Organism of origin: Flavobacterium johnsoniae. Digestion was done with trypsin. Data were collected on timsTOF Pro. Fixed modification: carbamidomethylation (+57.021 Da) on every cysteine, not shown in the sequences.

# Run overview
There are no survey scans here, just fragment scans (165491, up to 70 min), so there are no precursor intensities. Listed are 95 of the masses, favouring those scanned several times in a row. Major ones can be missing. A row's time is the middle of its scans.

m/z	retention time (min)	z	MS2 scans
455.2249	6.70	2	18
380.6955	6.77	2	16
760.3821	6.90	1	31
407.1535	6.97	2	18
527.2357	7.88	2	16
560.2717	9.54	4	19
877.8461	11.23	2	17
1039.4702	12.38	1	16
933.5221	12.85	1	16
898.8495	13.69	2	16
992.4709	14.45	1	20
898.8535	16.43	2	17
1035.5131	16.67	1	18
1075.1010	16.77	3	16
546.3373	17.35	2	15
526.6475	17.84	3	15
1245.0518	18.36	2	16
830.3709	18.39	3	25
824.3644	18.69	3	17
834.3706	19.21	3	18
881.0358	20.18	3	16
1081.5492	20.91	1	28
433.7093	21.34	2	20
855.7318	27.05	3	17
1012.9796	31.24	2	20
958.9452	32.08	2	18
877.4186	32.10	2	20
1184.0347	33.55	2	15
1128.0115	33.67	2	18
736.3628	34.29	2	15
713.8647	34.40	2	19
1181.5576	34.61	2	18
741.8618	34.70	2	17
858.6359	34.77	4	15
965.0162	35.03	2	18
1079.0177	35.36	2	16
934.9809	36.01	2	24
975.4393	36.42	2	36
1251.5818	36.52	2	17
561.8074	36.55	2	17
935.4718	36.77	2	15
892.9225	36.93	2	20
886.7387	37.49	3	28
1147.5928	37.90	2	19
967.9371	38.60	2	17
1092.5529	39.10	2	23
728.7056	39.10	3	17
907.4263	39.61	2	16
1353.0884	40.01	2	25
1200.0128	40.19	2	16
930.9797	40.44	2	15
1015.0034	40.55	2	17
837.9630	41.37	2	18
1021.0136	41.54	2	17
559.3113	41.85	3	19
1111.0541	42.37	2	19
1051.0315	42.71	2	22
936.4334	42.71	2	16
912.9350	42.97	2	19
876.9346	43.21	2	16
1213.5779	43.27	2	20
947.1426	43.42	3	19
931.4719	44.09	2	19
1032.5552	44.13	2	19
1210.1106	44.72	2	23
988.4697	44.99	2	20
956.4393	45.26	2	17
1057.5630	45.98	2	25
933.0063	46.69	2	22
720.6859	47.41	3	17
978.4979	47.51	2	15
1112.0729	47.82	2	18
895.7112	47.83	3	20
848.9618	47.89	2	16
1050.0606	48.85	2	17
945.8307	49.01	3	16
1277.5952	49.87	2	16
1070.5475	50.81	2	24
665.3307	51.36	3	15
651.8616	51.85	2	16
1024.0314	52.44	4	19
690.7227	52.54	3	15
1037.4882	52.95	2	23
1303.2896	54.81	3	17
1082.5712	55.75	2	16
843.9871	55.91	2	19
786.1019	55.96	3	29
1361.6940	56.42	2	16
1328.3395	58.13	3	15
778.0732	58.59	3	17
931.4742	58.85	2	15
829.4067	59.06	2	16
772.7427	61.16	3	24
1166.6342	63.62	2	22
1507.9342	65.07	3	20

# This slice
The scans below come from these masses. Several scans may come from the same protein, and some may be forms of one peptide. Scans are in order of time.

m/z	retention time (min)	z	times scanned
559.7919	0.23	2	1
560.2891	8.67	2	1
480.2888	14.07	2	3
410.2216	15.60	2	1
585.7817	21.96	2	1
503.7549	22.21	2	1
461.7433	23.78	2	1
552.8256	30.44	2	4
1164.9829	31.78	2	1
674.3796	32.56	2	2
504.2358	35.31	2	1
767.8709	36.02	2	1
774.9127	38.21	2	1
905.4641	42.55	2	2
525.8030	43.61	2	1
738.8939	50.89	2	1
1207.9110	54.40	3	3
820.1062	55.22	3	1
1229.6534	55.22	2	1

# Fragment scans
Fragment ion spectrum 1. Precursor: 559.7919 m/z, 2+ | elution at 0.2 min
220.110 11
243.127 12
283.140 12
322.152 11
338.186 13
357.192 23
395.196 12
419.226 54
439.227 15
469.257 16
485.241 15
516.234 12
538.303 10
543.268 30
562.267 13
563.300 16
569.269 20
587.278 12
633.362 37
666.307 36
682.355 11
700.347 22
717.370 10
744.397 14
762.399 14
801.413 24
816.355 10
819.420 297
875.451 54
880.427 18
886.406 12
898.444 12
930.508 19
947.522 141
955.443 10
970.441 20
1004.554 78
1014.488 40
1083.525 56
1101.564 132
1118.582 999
Marked peaks: y4 419.226; y6 633.362; y7 762.399; y8 819.420; y9 947.522; y10 1004.554; b4 357.192; b6 587.278; y7-H2O 744.397; y8-H2O 801.413; b3-NH3 283.140; b6-H2O 569.269; b7-H2O 682.355; b9-NH3 898.444; b10-NH3 955.443; precursor 1118.582
Matches:
1. NGKGETINTGK (confidence 99%)
Source protein: Alpha-2-macroglobulin domain protein (Fjoh_1529, A5FJR3)

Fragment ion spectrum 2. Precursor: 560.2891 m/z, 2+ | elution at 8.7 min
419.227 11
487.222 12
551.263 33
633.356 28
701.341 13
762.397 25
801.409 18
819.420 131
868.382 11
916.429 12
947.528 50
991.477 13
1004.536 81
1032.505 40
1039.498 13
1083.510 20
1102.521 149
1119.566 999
Compared with scan 1, the neutral mass is about 0.99 Da heavier. Shared peaks include scan 1's y4, y6, y7, y8, y9 and y10.
Marked peaks: y4 419.227; y6 633.356; y7 762.397; y8 819.420; y9 947.528; y10 1004.536; b5 487.222; b7 701.341; b9 916.429; y8-H2O 801.409; precursor 1119.566
Matches:
1. N[Deamidated]GKGETINTGK (confidence 99%)
Source protein: Alpha-2-macroglobulin domain protein (Fjoh_1529, A5FJR3)

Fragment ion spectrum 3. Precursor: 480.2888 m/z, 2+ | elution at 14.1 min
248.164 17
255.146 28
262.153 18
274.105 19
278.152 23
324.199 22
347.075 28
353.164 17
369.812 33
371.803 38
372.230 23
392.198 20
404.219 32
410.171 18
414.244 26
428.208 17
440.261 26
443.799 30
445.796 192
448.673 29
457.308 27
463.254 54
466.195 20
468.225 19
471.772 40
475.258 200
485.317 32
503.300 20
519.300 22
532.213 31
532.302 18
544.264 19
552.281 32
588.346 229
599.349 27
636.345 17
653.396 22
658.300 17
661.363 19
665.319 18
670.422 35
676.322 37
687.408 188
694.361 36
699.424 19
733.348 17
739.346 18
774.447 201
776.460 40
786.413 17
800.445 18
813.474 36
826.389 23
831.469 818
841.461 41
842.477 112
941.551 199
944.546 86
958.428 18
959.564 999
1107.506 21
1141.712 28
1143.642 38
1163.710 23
Marked peaks: y2 262.153; y4 475.258; y5 588.346; y6 687.408; y7 774.447; y8 831.469; b4 372.230; b5 485.317; b6 599.349; b3-H2O 255.146; precursor-NH3(2+) 471.772; precursor 959.564
Matches:
1. KGSVINVSR (confidence 99%)
Source protein: Alpha-2-macroglobulin domain protein (Fjoh_1529, A5FJR3)

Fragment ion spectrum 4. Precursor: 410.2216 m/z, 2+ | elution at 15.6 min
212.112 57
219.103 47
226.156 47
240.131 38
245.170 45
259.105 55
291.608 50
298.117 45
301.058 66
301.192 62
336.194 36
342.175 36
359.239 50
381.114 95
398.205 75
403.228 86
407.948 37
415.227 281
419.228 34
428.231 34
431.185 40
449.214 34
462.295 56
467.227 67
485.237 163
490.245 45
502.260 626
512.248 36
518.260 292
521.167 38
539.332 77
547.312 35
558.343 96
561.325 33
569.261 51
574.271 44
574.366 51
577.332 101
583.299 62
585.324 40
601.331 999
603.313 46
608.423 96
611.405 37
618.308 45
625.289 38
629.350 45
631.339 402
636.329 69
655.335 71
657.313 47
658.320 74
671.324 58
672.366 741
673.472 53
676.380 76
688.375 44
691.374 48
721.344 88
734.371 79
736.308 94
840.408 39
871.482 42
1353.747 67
Marked peaks: y3 301.192; y4 415.227; y5 502.260; y6 601.331; y7 672.366; y2-H2O 226.156; y4-NH3 398.205; y5-NH3 485.237; y7-NH3 655.335; int SNG 259.105
Matches:
1. FAVSNGPK (confidence 99%)
Source protein: Alpha-2-macroglobulin domain protein (Fjoh_1529, A5FJR3)

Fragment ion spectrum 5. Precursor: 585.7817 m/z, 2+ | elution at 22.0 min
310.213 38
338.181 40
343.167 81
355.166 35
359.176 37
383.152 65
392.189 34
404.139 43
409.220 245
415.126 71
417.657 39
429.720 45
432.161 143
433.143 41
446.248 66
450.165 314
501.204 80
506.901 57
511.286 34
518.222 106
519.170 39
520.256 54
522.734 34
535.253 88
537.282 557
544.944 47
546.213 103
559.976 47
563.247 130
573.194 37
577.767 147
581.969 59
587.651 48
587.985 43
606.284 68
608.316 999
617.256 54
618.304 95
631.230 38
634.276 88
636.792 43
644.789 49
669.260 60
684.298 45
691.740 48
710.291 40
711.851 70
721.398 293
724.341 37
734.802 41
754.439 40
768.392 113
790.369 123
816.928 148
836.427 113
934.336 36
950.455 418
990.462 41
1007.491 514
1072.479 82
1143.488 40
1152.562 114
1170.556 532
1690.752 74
Marked peaks: y2 338.181; y3 409.220; y4 537.282; y5 608.316; y6 721.398; y7 836.427; y8 950.455; y9 1007.491; b4 450.165; b5 563.247; b6 634.276; y3-NH3 392.189; y4-NH3 520.256; y9-NH3 990.462; b4-NH3 433.143; b5-NH3 546.213; b6-NH3 617.256; a5 535.253; precursor 1170.556
Matches:
1. YGNDLAQAYR (confidence 99%)
Source protein: Alpha-2-macroglobulin domain protein (Fjoh_1529, A5FJR3)

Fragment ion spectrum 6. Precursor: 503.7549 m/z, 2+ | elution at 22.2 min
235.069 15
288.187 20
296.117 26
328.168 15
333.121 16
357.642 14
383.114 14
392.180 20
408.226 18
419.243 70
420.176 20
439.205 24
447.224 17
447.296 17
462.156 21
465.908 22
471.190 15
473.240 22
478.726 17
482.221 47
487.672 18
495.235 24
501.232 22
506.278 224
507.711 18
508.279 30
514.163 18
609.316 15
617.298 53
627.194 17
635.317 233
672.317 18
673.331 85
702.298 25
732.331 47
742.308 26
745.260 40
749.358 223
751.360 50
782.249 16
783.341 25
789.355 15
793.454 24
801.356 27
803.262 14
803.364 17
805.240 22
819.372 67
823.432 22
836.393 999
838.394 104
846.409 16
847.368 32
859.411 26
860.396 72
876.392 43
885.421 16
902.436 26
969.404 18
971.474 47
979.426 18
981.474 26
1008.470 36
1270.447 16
Marked peaks: y3 419.243; y4 506.278; y5 635.317; y6 749.358; y7 836.393; b5 501.232; y5-H2O 617.298; y6-NH3 732.331; y7-NH3 819.372; precursor-NH3(2+) 495.235
Matches:
1. GISNESMLR (confidence 99%)
Source protein: Alpha-2-macroglobulin domain protein (Fjoh_1529, A5FJR3)

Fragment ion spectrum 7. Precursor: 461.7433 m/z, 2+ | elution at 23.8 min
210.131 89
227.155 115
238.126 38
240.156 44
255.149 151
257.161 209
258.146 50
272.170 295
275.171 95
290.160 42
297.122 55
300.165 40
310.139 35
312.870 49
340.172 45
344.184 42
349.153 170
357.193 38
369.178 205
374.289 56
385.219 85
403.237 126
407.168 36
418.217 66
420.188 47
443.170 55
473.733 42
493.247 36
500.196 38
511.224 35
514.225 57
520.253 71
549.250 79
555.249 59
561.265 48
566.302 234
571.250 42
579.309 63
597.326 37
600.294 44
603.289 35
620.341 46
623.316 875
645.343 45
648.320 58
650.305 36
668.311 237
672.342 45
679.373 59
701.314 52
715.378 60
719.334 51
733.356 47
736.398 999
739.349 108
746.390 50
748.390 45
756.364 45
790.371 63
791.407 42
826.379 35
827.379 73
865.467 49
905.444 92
Marked peaks: y2 275.171; y3 403.237; y4 566.302; y5 623.316; y6 736.398; b2 300.165; b3 357.193; b4 520.253; b5 648.320; y2-H2O 257.161; y2-NH3 258.146; y3-H2O 385.219; int GYQ 349.153; int YQQ 420.188
Matches:
1. WLGYQQK (confidence 99%)
Source protein: Alpha-2-macroglobulin domain protein (Fjoh_1529, A5FJR3)

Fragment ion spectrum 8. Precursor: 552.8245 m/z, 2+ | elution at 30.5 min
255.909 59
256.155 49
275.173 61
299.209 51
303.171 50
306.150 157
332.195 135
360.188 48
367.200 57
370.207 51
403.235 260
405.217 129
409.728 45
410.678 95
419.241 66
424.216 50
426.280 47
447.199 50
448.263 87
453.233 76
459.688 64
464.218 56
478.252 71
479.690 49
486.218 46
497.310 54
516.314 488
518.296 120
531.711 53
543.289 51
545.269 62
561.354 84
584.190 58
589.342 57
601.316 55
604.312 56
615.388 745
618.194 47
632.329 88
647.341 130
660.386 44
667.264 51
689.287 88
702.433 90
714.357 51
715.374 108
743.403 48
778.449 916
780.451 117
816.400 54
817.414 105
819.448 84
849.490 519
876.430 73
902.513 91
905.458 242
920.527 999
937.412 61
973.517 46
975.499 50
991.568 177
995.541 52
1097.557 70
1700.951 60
Marked peaks: y2 275.173; y3 332.195; y4 403.235; y5 516.314; y6 615.388; y7 778.449; y8 849.490; y9 920.527; y10 991.568; b6 589.342; b7 702.433; int AAY 306.150; int AAYV 405.217
Matches:
1. LAAAYVLAGQK (confidence 99%)
Source protein: Alpha-2-macroglobulin domain protein (Fjoh_1529, A5FJR3)

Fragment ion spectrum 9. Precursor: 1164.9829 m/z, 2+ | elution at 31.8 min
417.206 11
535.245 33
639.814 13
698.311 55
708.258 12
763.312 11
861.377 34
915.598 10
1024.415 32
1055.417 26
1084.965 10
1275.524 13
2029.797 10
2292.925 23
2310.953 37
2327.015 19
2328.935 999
Marked peaks: y5 535.245; y6 698.311; y7 861.377; b8 763.312; b10 1055.417; precursor 2328.935
Matches:
1. TSIDGSSDEYSYYYYGSSER (confidence 90%)
Source protein: Alpha-2-macroglobulin domain protein (Fjoh_1529, A5FJR3)

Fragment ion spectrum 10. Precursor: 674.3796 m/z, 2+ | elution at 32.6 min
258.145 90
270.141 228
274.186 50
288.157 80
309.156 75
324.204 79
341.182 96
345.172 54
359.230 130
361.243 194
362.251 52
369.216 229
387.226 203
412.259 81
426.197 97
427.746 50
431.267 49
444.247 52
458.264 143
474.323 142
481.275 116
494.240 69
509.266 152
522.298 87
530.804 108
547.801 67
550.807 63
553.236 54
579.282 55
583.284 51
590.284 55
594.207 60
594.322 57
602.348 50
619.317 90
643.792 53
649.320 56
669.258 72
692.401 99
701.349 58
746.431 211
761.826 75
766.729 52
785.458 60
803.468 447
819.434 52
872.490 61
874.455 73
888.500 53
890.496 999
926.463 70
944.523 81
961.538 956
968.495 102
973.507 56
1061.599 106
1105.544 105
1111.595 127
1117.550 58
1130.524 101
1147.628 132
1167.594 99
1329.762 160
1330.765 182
Marked peaks: y3 361.243; y4 474.323; y7 746.431; y8 803.468; y9 890.496; y10 961.538; y10(2+) 481.275; y11(2+) 530.804; y12 1147.628; b3 288.157; b4 387.226; b5 458.264; y8-H2O 785.458; y9-H2O 872.490; y10-NH3 944.523; y11-NH3(2+) 522.298; b3-H2O 270.141; b4-H2O 369.216; a4 359.230; int SVA 258.145
Matches:
1. SLSVASGANSITLK (confidence 99%)
Source protein: Alpha-2-macroglobulin domain protein (Fjoh_1529, A5FJR3)

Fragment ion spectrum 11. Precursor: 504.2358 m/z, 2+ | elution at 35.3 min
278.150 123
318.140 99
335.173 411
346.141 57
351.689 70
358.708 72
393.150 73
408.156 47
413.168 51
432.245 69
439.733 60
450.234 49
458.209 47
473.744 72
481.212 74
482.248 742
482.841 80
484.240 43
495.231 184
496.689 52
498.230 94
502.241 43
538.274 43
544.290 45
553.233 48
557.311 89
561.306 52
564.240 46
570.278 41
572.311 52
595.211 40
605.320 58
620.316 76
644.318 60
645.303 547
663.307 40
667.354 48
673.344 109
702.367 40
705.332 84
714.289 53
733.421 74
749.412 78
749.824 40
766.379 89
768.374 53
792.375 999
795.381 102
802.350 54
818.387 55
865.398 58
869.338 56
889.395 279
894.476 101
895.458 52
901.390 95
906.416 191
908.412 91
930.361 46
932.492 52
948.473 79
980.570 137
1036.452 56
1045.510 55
Marked peaks: y2 278.150; y3 335.173; y4 482.248; y5 645.303; y6 792.375; y7 906.416; y7-NH3 889.395; b3-NH3 346.141; precursor-H2O(2+) 495.231; int FYF 458.209
Matches:
1. TNFYFGMK (confidence 99%)
Source protein: Alpha-2-macroglobulin domain protein (Fjoh_1529, A5FJR3)

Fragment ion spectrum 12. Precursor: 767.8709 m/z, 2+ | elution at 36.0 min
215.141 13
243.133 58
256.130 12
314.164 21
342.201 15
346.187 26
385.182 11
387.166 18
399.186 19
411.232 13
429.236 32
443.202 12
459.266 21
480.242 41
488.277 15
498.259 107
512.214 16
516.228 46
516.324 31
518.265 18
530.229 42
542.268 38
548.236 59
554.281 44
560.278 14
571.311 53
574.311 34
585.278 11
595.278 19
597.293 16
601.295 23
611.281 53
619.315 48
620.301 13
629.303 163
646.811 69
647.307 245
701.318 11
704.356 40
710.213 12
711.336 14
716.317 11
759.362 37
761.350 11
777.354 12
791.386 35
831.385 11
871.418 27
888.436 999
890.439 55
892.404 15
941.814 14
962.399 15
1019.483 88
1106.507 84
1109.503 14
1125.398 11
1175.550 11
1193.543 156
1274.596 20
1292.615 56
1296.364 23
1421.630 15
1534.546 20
Marked peaks: y3 346.187; y4 459.266; y6 704.356; y7 791.386; y8 888.436; y9 1019.483; y10 1106.507; y11 1193.543; y12 1292.615; y12(2+) 646.811; y13 1421.630; y13(2+) 711.336; b2 243.133; b3 342.201; b4 429.236; b6 647.307; b8 831.385; y8-NH3 871.418; y11-H2O 1175.550; y12-H2O 1274.596; b4-H2O 411.232; b5-H2O 498.259; b6-H2O 629.303; a2 215.141; a6 619.315; precursor-NH3(2+) 759.362
Matches:
1. LEVSSMPSMNLNGR (confidence 99%)
Source protein: Alpha-2-macroglobulin domain protein (Fjoh_1529, A5FJR3)

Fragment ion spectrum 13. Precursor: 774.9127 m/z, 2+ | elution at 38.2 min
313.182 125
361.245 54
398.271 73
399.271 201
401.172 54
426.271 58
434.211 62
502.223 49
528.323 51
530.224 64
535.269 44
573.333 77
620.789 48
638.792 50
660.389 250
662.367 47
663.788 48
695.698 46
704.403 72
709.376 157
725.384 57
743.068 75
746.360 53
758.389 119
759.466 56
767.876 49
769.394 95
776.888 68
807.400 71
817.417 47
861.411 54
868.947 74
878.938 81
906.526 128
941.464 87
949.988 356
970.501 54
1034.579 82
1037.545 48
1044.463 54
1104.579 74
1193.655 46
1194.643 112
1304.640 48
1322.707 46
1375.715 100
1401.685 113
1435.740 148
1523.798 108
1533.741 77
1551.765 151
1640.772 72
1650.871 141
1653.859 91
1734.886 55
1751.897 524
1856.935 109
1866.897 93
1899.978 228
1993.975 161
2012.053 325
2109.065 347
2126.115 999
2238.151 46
Marked peaks: y3 361.245; y6 660.389; y7 759.466; y8 906.526; y11 1193.655; y13 1435.740; y13-H2O(2+) 709.376
Matches:
1. INQGTEFVAEVTIK (confidence 90%)
Source protein: Alpha-2-macroglobulin domain protein (Fjoh_1529, A5FJR3)

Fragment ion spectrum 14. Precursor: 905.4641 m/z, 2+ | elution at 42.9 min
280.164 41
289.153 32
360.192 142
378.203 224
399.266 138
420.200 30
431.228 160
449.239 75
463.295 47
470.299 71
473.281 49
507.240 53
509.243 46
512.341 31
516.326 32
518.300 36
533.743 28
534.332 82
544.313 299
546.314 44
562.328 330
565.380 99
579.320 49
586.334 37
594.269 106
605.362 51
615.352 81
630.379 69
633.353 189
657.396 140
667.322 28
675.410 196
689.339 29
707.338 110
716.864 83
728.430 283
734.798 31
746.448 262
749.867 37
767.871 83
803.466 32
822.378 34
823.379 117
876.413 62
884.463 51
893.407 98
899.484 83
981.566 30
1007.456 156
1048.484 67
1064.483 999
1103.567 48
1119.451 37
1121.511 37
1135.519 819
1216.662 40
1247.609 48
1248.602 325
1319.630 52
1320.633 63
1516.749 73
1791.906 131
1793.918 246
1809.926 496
Marked peaks: y3 420.200; y4 507.240; y5 594.269; y7 822.378; y8 893.407; y9 1007.456; y10 1064.483; y11 1135.519; y12 1248.602; y13 1319.630; y14(2+) 716.864; b3 378.203; b5 562.328; b6 675.410; b7 746.448; b8 803.466; b11 1103.567; b12 1216.662; y6-H2O 689.339; y15-NH3 1516.749; b3-H2O 360.192; b4-H2O 473.281; b5-H2O 544.313; b6-H2O 657.396; b7-H2O 728.430; b9-H2O 899.484; a5 534.332; precursor 1809.926; int YTLA 449.239; y13 M+1 1320.633
Matches:
1. LYTLALAGNADLSSMNR (confidence 95%)
2. LYTLALAGNADLSAM[Oxidation]NR (confidence 5%)
Different peptides fit this precursor.
Source protein: Alpha-2-macroglobulin domain protein (Fjoh_1529, A5FJR3)

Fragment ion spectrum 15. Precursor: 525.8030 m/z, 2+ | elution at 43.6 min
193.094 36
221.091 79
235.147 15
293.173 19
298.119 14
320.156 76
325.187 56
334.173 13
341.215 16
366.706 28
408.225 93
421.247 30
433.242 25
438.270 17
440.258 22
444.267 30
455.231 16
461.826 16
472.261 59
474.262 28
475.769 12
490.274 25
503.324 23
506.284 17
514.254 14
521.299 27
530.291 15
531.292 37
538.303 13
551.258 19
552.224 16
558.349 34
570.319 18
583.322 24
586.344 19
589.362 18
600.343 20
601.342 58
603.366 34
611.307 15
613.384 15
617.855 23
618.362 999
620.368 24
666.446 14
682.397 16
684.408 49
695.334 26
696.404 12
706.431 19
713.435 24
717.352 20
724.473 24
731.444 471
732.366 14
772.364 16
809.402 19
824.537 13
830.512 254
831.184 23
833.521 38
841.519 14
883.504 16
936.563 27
Marked peaks: y3 408.225; y4 521.299; y5 618.362; y6 731.444; y7 830.512; b2 221.091; b3 320.156; b4 433.242; b5 530.291; y5-NH3 601.342; a2 193.094; int PIN 325.187; int LPIN 438.270
Matches:
1. GYVLPINFK (confidence 99%)
Source protein: Alpha-2-macroglobulin domain protein (Fjoh_1529, A5FJR3)

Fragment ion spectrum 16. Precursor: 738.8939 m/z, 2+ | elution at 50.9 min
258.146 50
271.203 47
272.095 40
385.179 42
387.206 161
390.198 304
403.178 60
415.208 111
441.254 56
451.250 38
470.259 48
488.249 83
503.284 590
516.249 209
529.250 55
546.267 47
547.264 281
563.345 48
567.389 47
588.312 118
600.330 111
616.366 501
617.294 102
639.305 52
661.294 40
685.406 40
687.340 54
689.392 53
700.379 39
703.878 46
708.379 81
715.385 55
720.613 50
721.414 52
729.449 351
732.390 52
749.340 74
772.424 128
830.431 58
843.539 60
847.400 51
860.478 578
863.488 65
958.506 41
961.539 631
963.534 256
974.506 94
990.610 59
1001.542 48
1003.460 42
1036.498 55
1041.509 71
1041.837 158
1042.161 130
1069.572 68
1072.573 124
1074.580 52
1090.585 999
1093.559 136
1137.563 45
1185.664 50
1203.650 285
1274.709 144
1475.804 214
Marked peaks: y3 390.198; y4 503.284; y5 616.366; y6 729.449; y8 961.539; y9 1090.585; y10 1203.650; y11 1274.709; b4 387.206; b5 516.249; b6 617.294; b9 974.506; y2-NH3 258.146; y9-H2O 1072.573; y10-H2O 1185.664; b10-H2O 1069.572; int LLDQ 470.259
Matches:
1. AMALETMLLLDQK (confidence 99%)
Source protein: Alpha-2-macroglobulin domain protein (Fjoh_1529, A5FJR3)

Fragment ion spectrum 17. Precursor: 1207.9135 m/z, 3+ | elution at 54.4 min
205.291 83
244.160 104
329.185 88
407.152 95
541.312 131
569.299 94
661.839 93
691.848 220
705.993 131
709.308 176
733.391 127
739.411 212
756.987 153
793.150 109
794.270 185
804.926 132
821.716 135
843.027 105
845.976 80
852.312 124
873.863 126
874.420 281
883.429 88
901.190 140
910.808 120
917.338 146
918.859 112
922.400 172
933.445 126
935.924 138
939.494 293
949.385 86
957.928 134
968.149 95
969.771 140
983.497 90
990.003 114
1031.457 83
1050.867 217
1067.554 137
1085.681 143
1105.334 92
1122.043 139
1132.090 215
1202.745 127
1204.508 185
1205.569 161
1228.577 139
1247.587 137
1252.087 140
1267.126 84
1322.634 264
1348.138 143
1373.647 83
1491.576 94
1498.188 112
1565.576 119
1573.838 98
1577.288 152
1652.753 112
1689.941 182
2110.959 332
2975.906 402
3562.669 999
Marked peaks: none
Matches: no reliable match

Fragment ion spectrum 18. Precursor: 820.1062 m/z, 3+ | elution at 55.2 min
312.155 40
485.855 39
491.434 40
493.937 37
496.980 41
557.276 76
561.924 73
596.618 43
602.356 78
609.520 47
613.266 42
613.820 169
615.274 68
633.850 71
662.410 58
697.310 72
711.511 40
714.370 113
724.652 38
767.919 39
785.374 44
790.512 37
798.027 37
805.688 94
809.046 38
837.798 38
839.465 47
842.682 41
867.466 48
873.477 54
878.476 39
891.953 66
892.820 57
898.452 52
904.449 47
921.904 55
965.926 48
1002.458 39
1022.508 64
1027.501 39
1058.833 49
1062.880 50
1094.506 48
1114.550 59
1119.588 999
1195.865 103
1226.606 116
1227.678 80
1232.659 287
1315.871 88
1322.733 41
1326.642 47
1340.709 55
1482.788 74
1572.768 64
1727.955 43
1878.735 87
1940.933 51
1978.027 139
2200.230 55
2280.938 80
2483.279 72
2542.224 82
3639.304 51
Marked peaks: y5 602.356; y7 878.476; y9 1022.508; y10 1119.588; y11 1232.659; b6 615.274; b8 785.374; b9 898.452; y6-NH3 714.370; y16-NH3 1727.955; b7-NH3 697.310
Matches:
1. GESVQNVALSQILPSGFEIVNTR (confidence 90%)
Source protein: Alpha-2-macroglobulin domain protein (Fjoh_1529, A5FJR3)

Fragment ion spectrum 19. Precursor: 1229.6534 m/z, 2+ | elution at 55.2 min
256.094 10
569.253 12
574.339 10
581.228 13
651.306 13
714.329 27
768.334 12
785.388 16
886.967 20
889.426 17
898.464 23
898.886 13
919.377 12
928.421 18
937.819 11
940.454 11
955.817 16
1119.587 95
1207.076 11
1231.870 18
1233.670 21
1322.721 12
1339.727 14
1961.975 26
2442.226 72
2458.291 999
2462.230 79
Same neutral mass as scan 18, at another charge and at about the same time. The peaks in common include that scan's b8, b9 and y10.
Marked peaks: y10 1119.587; b8 785.388; b9 898.464; b13 1339.727; b3-H2O 256.094; b13-NH3 1322.721; precursor 2458.291
Matches:
1. GESVQNVALSQILPSGFEIVNTR (confidence 60%)
Source protein: Alpha-2-macroglobulin domain protein (Fjoh_1529, A5FJR3), if the peptide is right

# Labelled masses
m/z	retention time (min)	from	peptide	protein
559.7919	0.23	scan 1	NGKGETINTGK	Alpha-2-macroglobulin domain protein (A5FJR3)
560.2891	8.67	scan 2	N[Deamidated]GKGETINTGK	Alpha-2-macroglobulin domain protein (A5FJR3)
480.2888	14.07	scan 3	KGSVINVSR	Alpha-2-macroglobulin domain protein (A5FJR3)
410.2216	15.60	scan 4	FAVSNGPK	Alpha-2-macroglobulin domain protein (A5FJR3)
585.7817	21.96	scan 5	YGNDLAQAYR	Alpha-2-macroglobulin domain protein (A5FJR3)
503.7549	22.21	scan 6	GISNESMLR	Alpha-2-macroglobulin domain protein (A5FJR3)
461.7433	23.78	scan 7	WLGYQQK	Alpha-2-macroglobulin domain protein (A5FJR3)
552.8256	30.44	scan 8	LAAAYVLAGQK	Alpha-2-macroglobulin domain protein (A5FJR3)
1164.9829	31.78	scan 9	TSIDGSSDEYSYYYYGSSER	Alpha-2-macroglobulin domain protein (A5FJR3)
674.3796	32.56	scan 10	SLSVASGANSITLK	Alpha-2-macroglobulin domain protein (A5FJR3)
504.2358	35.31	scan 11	TNFYFGMK	Alpha-2-macroglobulin domain protein (A5FJR3)
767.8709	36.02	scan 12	LEVSSMPSMNLNGR	Alpha-2-macroglobulin domain protein (A5FJR3)
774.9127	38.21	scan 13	INQGTEFVAEVTIK	Alpha-2-macroglobulin domain protein (A5FJR3)
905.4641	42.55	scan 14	LYTLALAGNADLSSMNR	Alpha-2-macroglobulin domain protein (A5FJR3)
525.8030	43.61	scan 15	GYVLPINFK	Alpha-2-macroglobulin domain protein (A5FJR3)
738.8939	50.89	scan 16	AMALETMLLLDQK	Alpha-2-macroglobulin domain protein (A5FJR3)
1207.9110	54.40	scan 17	unassigned	-
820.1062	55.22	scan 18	GESVQNVALSQILPSGFEIVNTR	Alpha-2-macroglobulin domain protein (A5FJR3)
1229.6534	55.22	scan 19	GESVQNVALSQILPSGFEIVNTR (uncertain)	Alpha-2-macroglobulin domain protein (A5FJR3), if the peptide is right

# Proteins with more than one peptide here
- Scans 1, 2, 3, 4, 5, 6, 7, 8, 9, 10, 11, 12, 13, 14, 15, 16 and 18: 16 peptides of Alpha-2-macroglobulin domain protein (Fjoh_1529, A5FJR3). These scans cover residues 1428-1441, 1529-1537, 1540-1546, 1557-1583, 1589-1608, 1618-1637, 1640-1652, 1687-1694, 1703-1713, 1719-1732, 1771-1793, 1797-1819 and 1841-1848 of its 1895 residues. Scan 19 may belong here too.